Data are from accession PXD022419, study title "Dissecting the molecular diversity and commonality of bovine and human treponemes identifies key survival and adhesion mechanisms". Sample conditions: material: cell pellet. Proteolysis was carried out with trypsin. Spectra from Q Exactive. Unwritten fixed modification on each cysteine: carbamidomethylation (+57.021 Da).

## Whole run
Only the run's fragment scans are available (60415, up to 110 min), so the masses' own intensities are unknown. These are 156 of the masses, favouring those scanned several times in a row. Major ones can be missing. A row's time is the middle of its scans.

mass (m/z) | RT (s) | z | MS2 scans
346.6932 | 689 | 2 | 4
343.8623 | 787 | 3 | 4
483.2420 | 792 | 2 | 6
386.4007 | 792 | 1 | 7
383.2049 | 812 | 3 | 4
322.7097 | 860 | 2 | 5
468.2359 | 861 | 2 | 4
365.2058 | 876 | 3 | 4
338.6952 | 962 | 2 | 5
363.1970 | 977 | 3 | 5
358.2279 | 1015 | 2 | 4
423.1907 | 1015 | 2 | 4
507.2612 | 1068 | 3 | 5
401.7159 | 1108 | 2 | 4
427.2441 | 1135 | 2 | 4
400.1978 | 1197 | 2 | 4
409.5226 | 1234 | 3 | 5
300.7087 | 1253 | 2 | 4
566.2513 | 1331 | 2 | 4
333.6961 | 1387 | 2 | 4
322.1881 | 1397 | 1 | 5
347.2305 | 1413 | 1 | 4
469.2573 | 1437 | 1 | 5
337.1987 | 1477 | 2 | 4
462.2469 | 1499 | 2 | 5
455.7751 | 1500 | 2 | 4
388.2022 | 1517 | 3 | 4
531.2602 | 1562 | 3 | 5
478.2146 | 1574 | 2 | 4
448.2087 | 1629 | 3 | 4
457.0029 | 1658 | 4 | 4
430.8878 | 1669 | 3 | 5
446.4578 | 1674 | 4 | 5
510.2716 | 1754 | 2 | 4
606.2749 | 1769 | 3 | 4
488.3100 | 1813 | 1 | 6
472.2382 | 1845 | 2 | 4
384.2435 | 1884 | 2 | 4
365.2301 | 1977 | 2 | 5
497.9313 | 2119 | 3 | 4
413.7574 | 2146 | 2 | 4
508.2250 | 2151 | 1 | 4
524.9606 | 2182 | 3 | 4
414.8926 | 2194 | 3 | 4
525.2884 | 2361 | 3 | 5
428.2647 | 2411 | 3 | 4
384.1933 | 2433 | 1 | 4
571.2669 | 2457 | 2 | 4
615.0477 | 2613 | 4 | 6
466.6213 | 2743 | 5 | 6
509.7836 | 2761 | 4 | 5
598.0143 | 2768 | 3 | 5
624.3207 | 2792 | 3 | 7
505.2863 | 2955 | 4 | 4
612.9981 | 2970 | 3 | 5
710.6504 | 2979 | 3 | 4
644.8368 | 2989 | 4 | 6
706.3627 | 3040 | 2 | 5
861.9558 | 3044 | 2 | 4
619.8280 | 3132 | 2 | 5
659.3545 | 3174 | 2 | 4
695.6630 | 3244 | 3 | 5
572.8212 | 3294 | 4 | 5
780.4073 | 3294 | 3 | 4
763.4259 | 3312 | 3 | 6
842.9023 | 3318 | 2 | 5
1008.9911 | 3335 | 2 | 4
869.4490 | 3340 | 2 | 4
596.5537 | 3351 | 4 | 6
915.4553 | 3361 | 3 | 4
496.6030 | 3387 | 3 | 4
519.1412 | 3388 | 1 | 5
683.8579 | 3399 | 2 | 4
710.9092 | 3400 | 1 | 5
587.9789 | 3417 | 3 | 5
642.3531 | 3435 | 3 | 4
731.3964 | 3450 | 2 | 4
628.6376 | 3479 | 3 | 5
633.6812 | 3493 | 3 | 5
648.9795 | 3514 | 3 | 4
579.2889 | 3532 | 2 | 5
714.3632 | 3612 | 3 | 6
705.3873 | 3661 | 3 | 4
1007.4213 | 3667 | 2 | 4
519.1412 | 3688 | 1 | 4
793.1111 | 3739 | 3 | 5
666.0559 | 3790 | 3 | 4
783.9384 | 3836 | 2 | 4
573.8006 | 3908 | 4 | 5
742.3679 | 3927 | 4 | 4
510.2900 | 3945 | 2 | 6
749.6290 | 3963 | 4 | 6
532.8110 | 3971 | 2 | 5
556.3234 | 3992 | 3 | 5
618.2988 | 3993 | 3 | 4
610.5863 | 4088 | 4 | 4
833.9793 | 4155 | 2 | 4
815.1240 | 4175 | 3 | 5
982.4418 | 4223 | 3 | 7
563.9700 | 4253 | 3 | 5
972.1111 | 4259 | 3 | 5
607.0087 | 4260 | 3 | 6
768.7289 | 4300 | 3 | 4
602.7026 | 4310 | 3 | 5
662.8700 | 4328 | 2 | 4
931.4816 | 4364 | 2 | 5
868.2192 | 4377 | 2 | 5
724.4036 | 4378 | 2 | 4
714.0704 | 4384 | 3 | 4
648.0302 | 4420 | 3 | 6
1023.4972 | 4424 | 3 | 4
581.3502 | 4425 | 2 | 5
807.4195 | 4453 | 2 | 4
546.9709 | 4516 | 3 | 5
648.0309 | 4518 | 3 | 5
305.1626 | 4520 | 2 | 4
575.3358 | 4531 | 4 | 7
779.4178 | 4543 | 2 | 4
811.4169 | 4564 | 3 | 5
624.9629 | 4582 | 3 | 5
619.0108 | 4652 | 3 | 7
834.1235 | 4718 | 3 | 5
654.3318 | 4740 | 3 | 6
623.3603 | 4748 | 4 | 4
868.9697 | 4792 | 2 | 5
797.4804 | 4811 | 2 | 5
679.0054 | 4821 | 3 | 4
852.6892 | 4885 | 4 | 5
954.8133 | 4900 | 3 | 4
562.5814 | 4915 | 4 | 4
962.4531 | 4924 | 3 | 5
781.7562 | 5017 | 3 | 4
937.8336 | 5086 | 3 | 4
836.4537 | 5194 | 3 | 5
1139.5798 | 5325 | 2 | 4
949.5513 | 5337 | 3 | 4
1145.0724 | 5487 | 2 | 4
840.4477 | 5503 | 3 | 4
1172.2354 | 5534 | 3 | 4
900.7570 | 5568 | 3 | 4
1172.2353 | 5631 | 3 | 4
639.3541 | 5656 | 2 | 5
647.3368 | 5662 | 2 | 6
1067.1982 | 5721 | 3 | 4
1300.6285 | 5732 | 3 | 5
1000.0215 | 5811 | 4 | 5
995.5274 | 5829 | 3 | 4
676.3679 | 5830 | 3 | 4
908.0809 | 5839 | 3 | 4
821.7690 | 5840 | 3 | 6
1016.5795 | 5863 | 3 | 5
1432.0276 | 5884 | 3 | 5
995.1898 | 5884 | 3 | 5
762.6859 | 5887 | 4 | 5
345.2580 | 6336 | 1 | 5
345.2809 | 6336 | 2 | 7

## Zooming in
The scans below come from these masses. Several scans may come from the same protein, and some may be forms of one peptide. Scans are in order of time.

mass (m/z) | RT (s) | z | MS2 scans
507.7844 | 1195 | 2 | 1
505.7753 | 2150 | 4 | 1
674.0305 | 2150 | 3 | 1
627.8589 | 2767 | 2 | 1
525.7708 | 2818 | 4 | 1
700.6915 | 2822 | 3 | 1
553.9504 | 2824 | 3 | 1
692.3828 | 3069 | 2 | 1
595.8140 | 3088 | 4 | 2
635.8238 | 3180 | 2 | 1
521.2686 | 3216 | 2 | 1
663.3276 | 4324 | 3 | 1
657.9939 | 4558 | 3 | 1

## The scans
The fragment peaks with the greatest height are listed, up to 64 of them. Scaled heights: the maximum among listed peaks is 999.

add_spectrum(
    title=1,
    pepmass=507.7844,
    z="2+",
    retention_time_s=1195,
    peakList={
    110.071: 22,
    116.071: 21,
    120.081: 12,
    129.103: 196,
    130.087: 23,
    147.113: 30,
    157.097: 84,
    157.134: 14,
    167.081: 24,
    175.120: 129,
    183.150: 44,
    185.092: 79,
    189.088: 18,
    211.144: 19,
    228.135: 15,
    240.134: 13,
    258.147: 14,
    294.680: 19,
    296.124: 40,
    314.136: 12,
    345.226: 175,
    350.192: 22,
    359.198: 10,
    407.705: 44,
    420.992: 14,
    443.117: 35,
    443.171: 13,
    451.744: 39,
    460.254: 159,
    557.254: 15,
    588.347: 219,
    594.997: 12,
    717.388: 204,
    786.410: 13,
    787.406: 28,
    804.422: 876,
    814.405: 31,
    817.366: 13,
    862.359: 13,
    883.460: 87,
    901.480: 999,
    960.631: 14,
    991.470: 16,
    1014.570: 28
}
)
ID: IPSEKDAVR
Probability correct: 99%
Also possible: none close
Fragment ions: 901.480 = y8, 804.422 = y7, 588.347 = y5, 717.388 = y6, 345.226 = y3, 460.254 = y4, 175.120 = y1, 883.460 = y8-18, 157.097 = internal PS-28, 185.092 = internal PS, 183.150 = a2, 296.124 = internal PSE-18, 787.406 = y7-17, 167.081 = internal PS-18, 350.192 = y6-18(2+), 294.680 = y5(2+), 211.144 = b2, 557.254 = internal PSEKD, 258.147 = internal EK, 786.410 = y7-18, 240.134 = internal EK-18, 314.136 = internal PSE, 359.198 = y6(2+)

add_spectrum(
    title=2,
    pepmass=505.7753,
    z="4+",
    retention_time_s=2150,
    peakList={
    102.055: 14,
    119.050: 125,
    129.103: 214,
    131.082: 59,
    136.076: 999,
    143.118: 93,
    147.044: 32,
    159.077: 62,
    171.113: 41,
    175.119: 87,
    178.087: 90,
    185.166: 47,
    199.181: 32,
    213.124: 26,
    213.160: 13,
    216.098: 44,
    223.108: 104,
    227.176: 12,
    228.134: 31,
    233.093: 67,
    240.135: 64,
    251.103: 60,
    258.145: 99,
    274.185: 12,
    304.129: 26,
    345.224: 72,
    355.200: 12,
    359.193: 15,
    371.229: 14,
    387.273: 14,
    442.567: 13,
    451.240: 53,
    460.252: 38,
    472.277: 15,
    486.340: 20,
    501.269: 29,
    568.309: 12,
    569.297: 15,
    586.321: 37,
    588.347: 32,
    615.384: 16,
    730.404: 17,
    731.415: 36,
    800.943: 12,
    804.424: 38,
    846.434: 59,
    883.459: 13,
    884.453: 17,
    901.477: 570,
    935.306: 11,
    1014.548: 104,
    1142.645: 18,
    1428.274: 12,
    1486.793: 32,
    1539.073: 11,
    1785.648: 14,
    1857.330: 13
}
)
Relative to scan 1, this peptide measures about 1005.52 Da heavier. Shared peaks include scan 1's y1, y3, y4, y5, y6(2+), y7 and y8.
ID: YSAVINTEKIPSEKDAVR
Probability correct: 99%
Also possible: none close
Fragment ions: 136.076 = imm Y, 901.477 = y8, 1014.548 = y9, 223.108 = a2, 258.145 = internal EK, 143.118 = internal AV-28, 175.119 = y1, 345.224 = y3, 233.093 = b2-18, 240.135 = internal EK-18, 159.077 = internal SA, 251.103 = b2, 131.082 = internal SA-28, 451.240 = y8(2+), 185.166 = internal VI-28, 216.098 = internal NT, 171.113 = internal AV, 804.424 = y7, 460.252 = y4, 588.347 = y5, 1486.793 = y13, 228.134 = internal IN, 501.269 = precursor-18(4+), 304.129 = b3-18, 1142.645 = y10, 884.453 = y8-17, 359.193 = y6(2+), 472.277 = internal TEKI, 371.229 = internal EKI, 102.055 = imm E, 213.160 = internal VI, 883.459 = y8-18, 274.185 = y2

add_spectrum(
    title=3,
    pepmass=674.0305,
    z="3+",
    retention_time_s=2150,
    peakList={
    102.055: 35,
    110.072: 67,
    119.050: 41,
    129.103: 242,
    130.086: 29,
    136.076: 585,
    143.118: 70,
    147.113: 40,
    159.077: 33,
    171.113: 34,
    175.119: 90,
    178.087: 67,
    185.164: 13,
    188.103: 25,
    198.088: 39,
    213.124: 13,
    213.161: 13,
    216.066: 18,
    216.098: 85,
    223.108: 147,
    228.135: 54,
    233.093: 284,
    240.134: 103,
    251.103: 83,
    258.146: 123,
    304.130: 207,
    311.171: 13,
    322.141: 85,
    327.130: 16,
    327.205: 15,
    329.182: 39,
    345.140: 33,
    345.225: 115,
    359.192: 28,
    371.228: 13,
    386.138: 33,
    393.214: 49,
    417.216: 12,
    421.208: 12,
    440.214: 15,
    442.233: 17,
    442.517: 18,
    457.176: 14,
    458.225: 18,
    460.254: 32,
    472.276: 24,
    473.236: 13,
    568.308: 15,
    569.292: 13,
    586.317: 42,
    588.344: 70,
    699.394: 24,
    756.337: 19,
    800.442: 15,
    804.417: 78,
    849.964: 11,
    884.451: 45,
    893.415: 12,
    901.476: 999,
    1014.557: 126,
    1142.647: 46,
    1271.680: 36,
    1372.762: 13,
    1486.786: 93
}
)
The same neutral mass as scan 2, at another charge and at about the same time. Shared peaks include that scan's y4, y5, y6(2+), y7, y8, y9, y10 and y13.
ID: YSAVINTEKIPSEKDAVR
Probability correct: 99%
Also possible: none close
Fragment ions: 901.476 = y8, 136.076 = imm Y, 233.093 = b2-18, 304.130 = b3-18, 223.108 = a2, 1014.557 = y9, 258.146 = internal EK, 345.225 = y3, 240.134 = internal EK-18, 1486.786 = y13, 175.119 = y1, 216.098 = internal NT, 322.141 = b3, 251.103 = b2, 804.417 = y7, 588.344 = y5, 143.118 = internal AV-28, 228.135 = internal IN, 393.214 = a4, 1142.647 = y10, 884.451 = y8-17, 198.088 = internal NT-18, 329.182 = internal INT, 1271.680 = y11, 102.055 = imm E, 171.113 = internal AV, 345.140 = internal NTE, 159.077 = internal SA, 460.254 = y4, 359.192 = y6(2+), 188.103 = internal NT-28, 472.276 = internal TEKI, 458.225 = internal INTE, 442.233 = y4-18, 327.130 = internal NTE-18, 327.205 = internal VIN, 800.442 = y14(2+), 473.236 = internal NTEK, 371.228 = internal EKI, 213.161 = internal VI, 185.164 = internal VI-28, 311.171 = internal INT-18, 1372.762 = y12, 421.208 = b4, 849.964 = y15(2+)

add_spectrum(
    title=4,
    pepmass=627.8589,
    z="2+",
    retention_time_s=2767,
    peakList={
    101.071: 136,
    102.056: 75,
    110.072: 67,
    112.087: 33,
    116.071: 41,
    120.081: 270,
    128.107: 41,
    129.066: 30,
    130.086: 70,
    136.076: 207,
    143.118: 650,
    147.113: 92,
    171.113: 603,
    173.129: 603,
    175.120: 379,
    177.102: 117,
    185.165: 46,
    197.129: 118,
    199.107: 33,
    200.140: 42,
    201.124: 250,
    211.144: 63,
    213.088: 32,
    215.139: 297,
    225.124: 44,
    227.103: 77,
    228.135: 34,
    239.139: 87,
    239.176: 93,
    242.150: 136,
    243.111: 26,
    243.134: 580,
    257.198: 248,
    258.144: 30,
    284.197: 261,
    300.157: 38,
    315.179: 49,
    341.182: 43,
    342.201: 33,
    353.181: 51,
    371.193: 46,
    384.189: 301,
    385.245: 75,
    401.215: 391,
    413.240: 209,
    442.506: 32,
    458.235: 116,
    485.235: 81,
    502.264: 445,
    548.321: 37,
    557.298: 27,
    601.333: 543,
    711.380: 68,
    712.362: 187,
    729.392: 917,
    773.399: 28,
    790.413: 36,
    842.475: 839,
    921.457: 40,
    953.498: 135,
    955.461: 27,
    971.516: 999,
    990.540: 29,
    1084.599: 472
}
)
ID: AVIEIQVTPER
Probability correct: 99%
Also possible: none close
Fragment ions: 971.516 = y8, 729.392 = y6, 842.475 = y7, 143.118 = a2, 171.113 = b2, 173.129 = internal VT-28, 243.134 = internal IE, 601.333 = y5, 1084.599 = y9, 502.264 = y4, 401.215 = y3, 175.120 = y1, 384.189 = y3-17, 215.139 = internal IE-28, 284.197 = b3, 201.124 = internal VT, 413.240 = b4, 712.362 = y6-17, 101.071 = imm Q, 242.150 = internal IQ, 953.498 = y8-18, 485.235 = y4-17, 227.103 = internal PE, 102.056 = imm E, 385.245 = a4, 711.380 = y6-18, 353.181 = internal EIQ-18, 371.193 = internal EIQ, 225.124 = internal IE-18, 200.140 = internal QV-28, 228.135 = internal QV, 112.087 = imm R-17, 199.107 = internal TP, 342.201 = internal VIE

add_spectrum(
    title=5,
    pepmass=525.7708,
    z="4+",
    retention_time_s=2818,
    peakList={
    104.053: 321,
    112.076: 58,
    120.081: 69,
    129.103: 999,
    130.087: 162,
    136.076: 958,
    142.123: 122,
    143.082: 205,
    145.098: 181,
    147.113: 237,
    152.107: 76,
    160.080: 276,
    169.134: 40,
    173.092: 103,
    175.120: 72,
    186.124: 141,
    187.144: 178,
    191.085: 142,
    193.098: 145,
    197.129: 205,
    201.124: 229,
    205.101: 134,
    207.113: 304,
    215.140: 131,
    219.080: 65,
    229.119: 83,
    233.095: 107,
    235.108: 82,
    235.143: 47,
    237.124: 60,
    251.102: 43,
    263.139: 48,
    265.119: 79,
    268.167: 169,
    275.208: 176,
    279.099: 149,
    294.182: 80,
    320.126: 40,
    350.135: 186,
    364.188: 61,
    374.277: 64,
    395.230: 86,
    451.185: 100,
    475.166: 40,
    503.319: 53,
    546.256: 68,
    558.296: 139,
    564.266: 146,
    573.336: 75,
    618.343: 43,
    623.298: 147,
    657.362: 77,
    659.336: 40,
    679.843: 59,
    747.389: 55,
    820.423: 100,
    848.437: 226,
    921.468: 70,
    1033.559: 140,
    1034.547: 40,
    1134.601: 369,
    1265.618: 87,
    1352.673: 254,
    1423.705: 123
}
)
ID: LTAYDIASMTGKTEDEVKK
Probability correct: 99%
Also possible: none close
Fragment ions: 129.103 = y1-18, 136.076 = imm Y, 1134.601 = y10, 104.053 = imm M, 207.113 = internal AY-28, 1352.673 = y12, 147.113 = y1, 201.124 = internal DI-28, 848.437 = y7, 197.129 = b2-18, 350.135 = internal AYD, 145.098 = internal TA-28, 187.144 = a2, 275.208 = y2, 268.167 = b3-18, 130.087 = y1-17, 279.099 = internal YD, 564.266 = b5, 191.085 = internal SM-28, 186.124 = internal GK, 1033.559 = y9, 215.140 = b2, 1423.705 = y13, 173.092 = internal TA, 451.185 = internal TAYD, 229.119 = internal DI, 235.108 = internal AY, 546.256 = b5-18, 219.080 = internal SM, 374.277 = y3, 747.389 = y6, 503.319 = y4, 618.343 = y5, 251.102 = internal YD-28, 659.336 = b6-18, 320.126 = internal SMT, 475.166 = internal TEDE
Likely interfering peptide: MTYVYTFK, charge 2, m/z 526.76; its peaks: 233.095 = b2, 294.182 = y2, 395.230 = y3, 558.296 = y4, 657.362 = y5, 820.423 = y6, 921.468 = y7

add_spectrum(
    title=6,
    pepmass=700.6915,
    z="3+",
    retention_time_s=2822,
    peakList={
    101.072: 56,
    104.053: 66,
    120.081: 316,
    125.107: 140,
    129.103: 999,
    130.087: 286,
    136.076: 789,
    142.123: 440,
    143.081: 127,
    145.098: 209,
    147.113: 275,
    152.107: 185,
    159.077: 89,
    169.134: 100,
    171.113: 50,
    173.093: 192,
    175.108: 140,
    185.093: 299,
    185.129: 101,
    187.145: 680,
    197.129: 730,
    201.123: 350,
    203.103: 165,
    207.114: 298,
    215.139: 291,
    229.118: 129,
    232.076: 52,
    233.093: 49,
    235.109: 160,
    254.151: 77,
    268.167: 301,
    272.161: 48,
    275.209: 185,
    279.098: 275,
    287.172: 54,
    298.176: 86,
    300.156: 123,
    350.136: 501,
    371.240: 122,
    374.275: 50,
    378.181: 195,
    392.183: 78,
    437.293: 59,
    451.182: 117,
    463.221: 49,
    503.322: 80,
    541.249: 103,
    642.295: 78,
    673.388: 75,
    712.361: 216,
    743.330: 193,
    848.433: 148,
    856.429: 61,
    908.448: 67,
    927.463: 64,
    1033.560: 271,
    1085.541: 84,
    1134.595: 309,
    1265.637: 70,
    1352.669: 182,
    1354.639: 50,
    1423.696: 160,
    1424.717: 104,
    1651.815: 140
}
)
Same neutral mass as scan 5, in a different charge state and at about the same time. The peaks in common include that scan's y2, y3, y4, y7, y9, y10, y12 and y13.
ID: LTAYDIASMTGKTEDEVKK
Probability correct: 99%
Also possible: none close
Fragment ions: 129.103 = y1-18, 136.076 = imm Y, 197.129 = b2-18, 187.145 = a2, 350.136 = internal AYD, 201.123 = internal DI-28, 1134.595 = y10, 268.167 = b3-18, 207.114 = internal AY-28, 215.139 = b2, 130.087 = y1-17, 147.113 = y1, 279.098 = internal YD, 1033.560 = y9, 712.361 = y13(2+), 145.098 = internal TA-28, 173.093 = internal TA, 275.209 = y2, 1352.669 = y12, 1423.696 = y13, 235.109 = internal AY, 848.433 = y7, 1651.815 = y15, 229.118 = internal DI, 300.156 = internal DIA, 451.182 = internal TAYD, 185.129 = internal IA, 159.077 = internal AS, 503.322 = y4, 392.183 = internal YDI, 254.151 = internal IAS-18, 1265.637 = y11, 104.053 = imm M, 287.172 = internal TGK, 374.275 = y3, 233.093 = internal MT, 463.221 = internal AYDI, 272.161 = internal IAS

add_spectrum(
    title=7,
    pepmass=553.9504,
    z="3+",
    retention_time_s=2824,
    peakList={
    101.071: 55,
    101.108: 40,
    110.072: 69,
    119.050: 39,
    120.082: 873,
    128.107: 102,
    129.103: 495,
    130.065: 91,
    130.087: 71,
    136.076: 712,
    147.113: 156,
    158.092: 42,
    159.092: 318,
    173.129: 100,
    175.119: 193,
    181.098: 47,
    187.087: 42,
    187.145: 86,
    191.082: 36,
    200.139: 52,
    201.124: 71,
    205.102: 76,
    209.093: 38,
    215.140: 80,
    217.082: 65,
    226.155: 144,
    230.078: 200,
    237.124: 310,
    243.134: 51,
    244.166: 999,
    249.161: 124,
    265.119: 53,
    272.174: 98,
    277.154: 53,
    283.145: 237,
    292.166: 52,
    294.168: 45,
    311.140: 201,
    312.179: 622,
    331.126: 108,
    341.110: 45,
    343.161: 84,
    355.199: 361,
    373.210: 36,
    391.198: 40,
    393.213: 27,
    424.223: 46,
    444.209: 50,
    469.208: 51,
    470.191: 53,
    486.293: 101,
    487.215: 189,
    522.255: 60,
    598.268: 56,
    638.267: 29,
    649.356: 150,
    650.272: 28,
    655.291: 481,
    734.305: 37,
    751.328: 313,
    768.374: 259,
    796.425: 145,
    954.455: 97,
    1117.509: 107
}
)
ID: TYKENDIFYIEPK
Probability correct: 99%
Also possible: none close
Fragment ions: 244.166 = y2, 120.082 = imm F, 136.076 = imm Y, 129.103 = y1-18, 355.199 = y3-18, 751.328 = b6, 237.124 = a2, 283.145 = internal FY-28, 311.140 = internal FY, 230.078 = internal ND, 487.215 = internal KEND, 147.113 = y1, 649.356 = y5, 796.425 = y6, 226.155 = y2-18, 249.161 = internal YI-28, 486.293 = y4, 343.161 = internal NDI, 215.140 = internal IE-28, 130.087 = y1-17, 522.255 = b4, 277.154 = internal YI, 265.119 = b2, 292.166 = internal YK, 243.134 = internal IE, 424.223 = internal IFY, 101.108 = imm K, 734.305 = b6-17, 373.210 = y3, 393.213 = b3
Likely interfering peptide: VTDNLYWIGGNDHR, charge 3, m/z 553.93; its peaks: 175.119 = y1, 201.124 = b2, 312.179 = y2, 598.268 = y5, 655.291 = y6, 768.374 = y7, 954.455 = y8

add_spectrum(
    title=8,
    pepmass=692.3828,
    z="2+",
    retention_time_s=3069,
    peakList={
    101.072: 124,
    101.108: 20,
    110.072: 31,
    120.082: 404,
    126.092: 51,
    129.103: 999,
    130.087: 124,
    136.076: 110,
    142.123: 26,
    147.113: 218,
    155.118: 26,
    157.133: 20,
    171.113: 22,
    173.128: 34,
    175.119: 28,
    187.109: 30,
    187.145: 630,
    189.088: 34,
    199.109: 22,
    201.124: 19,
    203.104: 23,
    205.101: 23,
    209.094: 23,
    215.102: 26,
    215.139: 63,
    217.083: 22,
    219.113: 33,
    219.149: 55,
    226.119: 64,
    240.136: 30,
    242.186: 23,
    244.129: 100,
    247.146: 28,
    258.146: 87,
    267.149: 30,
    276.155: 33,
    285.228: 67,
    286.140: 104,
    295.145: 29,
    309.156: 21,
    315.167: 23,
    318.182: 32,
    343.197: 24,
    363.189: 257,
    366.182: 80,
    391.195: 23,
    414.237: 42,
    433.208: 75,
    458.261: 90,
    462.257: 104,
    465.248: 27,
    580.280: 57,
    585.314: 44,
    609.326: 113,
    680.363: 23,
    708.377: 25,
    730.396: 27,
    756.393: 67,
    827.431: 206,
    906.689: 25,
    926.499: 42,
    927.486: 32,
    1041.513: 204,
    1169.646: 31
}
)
ID: TLKDVAFFVSEK
Probability correct: 99%
Also possible: none close
Fragment ions: 129.103 = y1-18, 187.145 = a2, 120.082 = imm F, 363.189 = y3, 147.113 = y1, 827.431 = y7, 130.087 = y1-17, 609.326 = y5, 462.257 = y4, 286.140 = internal DVA, 244.129 = internal KD, 458.261 = b4, 258.146 = y2-18, 366.182 = internal AFF, 433.208 = internal DVAF, 756.393 = y6, 215.139 = b2, 219.149 = internal FV-28, 585.314 = y10(2+), 414.237 = internal KDVA, 926.499 = y8, 189.088 = internal SE-28, 276.155 = y2, 219.113 = internal AF, 318.182 = internal VAF, 267.149 = internal FF-28, 187.109 = internal VS, 295.145 = internal FF, 247.146 = internal FV, 465.248 = internal VAFF, 215.102 = internal DV, 343.197 = internal KDV, 242.186 = internal LK, 171.113 = internal VA, 217.083 = internal SE, 101.108 = imm K

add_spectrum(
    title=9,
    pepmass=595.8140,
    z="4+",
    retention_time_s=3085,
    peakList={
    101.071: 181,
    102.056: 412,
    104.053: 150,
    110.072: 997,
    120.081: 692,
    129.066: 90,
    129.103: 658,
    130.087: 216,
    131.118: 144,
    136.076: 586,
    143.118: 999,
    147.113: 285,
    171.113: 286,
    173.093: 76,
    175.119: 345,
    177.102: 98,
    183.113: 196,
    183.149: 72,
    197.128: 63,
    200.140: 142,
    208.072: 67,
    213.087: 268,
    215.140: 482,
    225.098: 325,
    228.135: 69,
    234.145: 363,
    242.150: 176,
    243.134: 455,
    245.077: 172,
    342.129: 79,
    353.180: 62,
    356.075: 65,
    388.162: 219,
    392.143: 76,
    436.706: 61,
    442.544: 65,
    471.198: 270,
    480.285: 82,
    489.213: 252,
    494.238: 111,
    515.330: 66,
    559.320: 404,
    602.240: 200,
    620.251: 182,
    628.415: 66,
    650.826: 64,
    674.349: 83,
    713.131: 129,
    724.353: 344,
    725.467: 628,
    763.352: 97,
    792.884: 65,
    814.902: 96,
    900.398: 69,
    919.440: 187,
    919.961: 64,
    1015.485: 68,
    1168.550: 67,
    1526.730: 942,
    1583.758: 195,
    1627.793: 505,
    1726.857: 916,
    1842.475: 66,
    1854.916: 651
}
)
Against scan 4, this peptide measures about 1125.52 Da heavier. The peaks in common include scan 4's b2 and y1. Moved by the same mass: that scan's y3 to 1526.730 (y13 here), y4 to 1627.793 (y14 here), y5 to 1726.857 (y15 here), y6 to 1854.916 (y16 here).
ID: AVIEIQVTPEREHGFDALAER
Probability correct: 99%
Also possible: none close
Fragment ions: 143.118 = a2, 110.072 = imm H, 1526.730 = y13, 1726.857 = y15, 120.081 = imm F, 1854.916 = y16, 1627.793 = y14, 215.140 = internal IE-28, 243.134 = internal IE, 102.056 = imm E, 559.320 = y5, 175.119 = y1, 171.113 = b2, 471.198 = internal EHGF, 919.440 = y16-17(2+), 101.071 = imm Q, 242.150 = internal IQ, 200.140 = internal QV-28, 674.349 = y6, 228.135 = internal QV, 650.826 = y11(2+)
Likely interfering peptide: SHYTMPDEVEDFVSK, charge 3, m/z 595.27; its peaks: 147.113 = y1, 225.098 = b2, 234.145 = y2, 388.162 = b3, 480.285 = y4, 489.213 = b4, 620.251 = b5, 724.353 = y6

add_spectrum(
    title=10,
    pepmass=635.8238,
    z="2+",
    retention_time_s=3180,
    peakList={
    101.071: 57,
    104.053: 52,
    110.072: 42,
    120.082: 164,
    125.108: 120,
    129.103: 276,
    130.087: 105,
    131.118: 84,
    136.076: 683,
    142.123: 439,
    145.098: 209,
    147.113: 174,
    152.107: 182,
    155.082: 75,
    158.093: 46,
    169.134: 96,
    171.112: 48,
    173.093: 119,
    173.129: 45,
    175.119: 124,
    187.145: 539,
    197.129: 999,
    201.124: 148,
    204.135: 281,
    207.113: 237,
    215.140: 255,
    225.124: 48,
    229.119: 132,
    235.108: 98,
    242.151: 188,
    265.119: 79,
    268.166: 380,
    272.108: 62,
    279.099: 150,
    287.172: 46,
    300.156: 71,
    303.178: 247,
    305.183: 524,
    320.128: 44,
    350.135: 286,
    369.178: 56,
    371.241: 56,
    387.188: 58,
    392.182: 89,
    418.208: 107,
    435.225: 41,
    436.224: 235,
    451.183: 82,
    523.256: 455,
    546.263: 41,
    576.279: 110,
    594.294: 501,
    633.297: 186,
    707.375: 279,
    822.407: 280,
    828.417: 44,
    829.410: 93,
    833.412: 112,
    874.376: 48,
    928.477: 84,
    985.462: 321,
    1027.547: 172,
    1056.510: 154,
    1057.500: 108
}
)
Against scan 6, this peptide measures about 829.42 Da lighter. The peaks in common include scan 6's b2 and y1. Moved by the same mass: scan 6's y9 to 204.135 (y2 here), y10 to 305.183 (y3 here), y11 to 436.224 (y4 here), y12 to 523.256 (y5 here), y15 to 822.407 (y8 here).
ID: LTAYDIASMTGK
Probability correct: 99%
Also possible: none close
Fragment ions: 197.129 = b2-18, 136.076 = imm Y, 187.145 = a2, 305.183 = y3, 594.294 = y6, 523.256 = y5, 268.166 = b3-18, 985.462 = y9, 350.135 = internal AYD, 204.135 = y2, 822.407 = y8, 707.375 = y7, 129.103 = y1-18, 215.140 = b2, 207.113 = internal AY-28, 436.224 = y4, 145.098 = internal TA-28, 147.113 = y1, 1056.510 = y10, 279.099 = internal YD, 201.124 = internal DI-28, 229.119 = internal DI, 173.093 = internal TA, 576.279 = y6-18, 130.087 = y1-17, 235.108 = internal AY, 392.182 = internal YDI, 451.183 = internal TAYD, 155.082 = internal TA-18, 300.156 = internal DIA, 387.188 = internal DIAS, 104.053 = imm M, 287.172 = y3-18, 320.128 = internal SMT, 546.263 = b5-18

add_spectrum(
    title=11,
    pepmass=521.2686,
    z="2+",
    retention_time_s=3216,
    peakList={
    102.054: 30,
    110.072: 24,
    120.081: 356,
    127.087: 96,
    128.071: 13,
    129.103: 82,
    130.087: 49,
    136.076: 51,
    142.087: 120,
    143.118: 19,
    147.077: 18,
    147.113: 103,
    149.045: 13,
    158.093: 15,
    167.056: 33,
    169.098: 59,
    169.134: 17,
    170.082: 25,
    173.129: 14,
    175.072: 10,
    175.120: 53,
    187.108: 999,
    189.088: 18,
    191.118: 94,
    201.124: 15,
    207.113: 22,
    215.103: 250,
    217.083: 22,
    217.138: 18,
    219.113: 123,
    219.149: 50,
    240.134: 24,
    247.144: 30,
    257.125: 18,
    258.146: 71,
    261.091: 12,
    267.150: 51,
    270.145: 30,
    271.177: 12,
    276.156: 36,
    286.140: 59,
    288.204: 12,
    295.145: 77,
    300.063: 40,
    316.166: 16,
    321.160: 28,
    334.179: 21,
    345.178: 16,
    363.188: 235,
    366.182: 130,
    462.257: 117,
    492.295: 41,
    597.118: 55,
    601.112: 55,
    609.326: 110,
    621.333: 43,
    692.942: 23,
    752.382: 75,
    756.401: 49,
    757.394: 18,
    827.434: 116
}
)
Compared with scan 8, this peptide measures about 342.23 Da lighter. The peaks in common include scan 8's y1, y2, y3, y4, y5, y6 and y7.
ID: DVAFFVSEK
Probability correct: 99%
Also possible: none close
Fragment ions: 187.108 = a2, 120.081 = imm F, 215.103 = b2, 363.188 = y3, 366.182 = internal AFF, 219.113 = internal AF, 462.257 = y4, 827.434 = y7, 609.326 = y5, 147.113 = y1, 191.118 = internal AF-28, 129.103 = y1-18, 295.145 = internal FF, 258.146 = a3, 286.140 = b3, 267.150 = internal FF-28, 219.149 = internal FV-28, 130.087 = y1-17, 756.401 = y6, 276.156 = y2, 247.144 = internal FV, 102.054 = imm E, 217.083 = internal SE, 334.179 = internal FVS, 189.088 = internal SE-28, 316.166 = internal FVS-18, 345.178 = y3-18

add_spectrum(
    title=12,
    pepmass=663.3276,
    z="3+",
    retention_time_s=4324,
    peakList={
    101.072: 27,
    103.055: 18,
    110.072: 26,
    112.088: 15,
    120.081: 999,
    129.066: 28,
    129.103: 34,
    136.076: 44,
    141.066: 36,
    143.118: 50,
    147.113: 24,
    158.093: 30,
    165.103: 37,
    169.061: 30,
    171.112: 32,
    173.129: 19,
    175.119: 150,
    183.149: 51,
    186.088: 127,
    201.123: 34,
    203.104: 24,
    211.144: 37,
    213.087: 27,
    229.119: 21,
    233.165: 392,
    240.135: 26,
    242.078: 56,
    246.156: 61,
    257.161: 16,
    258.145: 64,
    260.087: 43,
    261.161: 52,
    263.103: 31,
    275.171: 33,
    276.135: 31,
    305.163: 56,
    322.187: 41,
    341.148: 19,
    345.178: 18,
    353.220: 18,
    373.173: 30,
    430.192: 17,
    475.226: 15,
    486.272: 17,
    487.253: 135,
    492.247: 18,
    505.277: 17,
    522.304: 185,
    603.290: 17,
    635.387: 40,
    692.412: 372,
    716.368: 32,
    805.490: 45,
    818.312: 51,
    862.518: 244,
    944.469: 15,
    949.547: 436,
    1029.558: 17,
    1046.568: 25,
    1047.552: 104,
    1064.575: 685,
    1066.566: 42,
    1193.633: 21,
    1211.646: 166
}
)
ID: M[Oxidation]HEFQEIIDLLQNDAR
Probability correct: 90%
Also possible: none close
Fragment ions: 120.081 = imm F, 175.119 = y1, 246.156 = y2, 818.312 = b6, 716.368 = y6, 158.093 = y1-17, 101.072 = imm Q, 110.072 = imm H, 603.290 = y5, 944.469 = y8, 112.088 = imm R-17, 475.226 = y4
Likely interfering peptide: IFDSGLGISIFR, charge 2, m/z 662.87; its peaks: 261.161 = b2, 322.187 = y2, 522.304 = y4, 635.387 = y5, 692.412 = y6, 805.490 = y7, 862.518 = y8, 949.547 = y9, 1064.575 = y10, 1211.646 = y11

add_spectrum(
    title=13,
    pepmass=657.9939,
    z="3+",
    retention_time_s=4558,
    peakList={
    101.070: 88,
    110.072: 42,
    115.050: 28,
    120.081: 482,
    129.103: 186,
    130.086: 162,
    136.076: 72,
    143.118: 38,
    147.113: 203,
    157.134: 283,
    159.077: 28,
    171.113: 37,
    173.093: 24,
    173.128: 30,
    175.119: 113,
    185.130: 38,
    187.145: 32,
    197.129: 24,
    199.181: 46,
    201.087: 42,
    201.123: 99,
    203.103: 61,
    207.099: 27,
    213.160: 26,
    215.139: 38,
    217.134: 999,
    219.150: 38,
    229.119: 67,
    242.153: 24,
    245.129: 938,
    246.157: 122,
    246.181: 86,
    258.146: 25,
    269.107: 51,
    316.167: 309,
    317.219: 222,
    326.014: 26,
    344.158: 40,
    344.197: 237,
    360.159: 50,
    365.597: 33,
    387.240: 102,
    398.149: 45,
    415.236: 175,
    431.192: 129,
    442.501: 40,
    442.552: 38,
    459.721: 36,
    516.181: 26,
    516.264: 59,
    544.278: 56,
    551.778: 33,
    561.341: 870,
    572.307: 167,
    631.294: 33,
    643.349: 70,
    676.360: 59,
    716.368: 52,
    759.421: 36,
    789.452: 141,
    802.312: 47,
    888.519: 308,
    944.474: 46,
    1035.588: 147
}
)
Compared with scan 12, this peptide measures about 16.00 Da lighter. Shared peaks include scan 12's y1, y2, y6 and y8. Moved by the same mass: scan 12's b6 to 802.312.
ID: MHEFQEIIDLLQNDAR
Probability correct: 90%
Also possible: none close
Fragment ions: 120.081 = imm F, 246.157 = y2, 175.119 = y1, 101.070 = imm Q, 716.368 = y6, 269.107 = b2, 802.312 = b6, 944.474 = y8, 398.149 = b3, 110.072 = imm H, 344.158 = y3-17
Likely interfering peptide: AIPFVLDPFAVK, charge 2, m/z 658.89; its peaks: 147.113 = y1, 185.130 = b2, 246.181 = y2, 317.219 = y3, 561.341 = y5, 789.452 = y7, 888.519 = y8, 1035.588 = y9

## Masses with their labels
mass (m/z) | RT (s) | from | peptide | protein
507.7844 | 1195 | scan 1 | IPSEKDAVR | yugG
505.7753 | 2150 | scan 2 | YSAVINTEKIPSEKDAVR | yugG
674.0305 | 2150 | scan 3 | YSAVINTEKIPSEKDAVR | yugG
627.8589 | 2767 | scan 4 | AVIEIQVTPER | yugG
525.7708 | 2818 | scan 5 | LTAYDIASMTGKTEDEVKK | yugG
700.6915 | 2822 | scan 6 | LTAYDIASMTGKTEDEVKK | yugG
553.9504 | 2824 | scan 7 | TYKENDIFYIEPK | yugG
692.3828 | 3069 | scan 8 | TLKDVAFFVSEK | yugG
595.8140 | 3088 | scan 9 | AVIEIQVTPEREHGFDALAER | yugG
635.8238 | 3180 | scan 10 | LTAYDIASMTGK | yugG
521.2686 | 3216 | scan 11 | DVAFFVSEK | yugG
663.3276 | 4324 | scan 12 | M[Oxidation]HEFQEIIDLLQNDAR | yugG
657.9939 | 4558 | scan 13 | MHEFQEIIDLLQNDAR | yugG

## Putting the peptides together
- Scans 1, 2, 3, 4, 5, 6, 7, 8, 9, 10, 11, 12 and 13: 10 peptides of Uncharacterized HTH-type transcriptional regulator YugG (yugG, A0A0B7GUB1, Treponema phagedenis). These scans cover residues 1-35, 49-87, 114-125 and 143-155 of its 164 residues.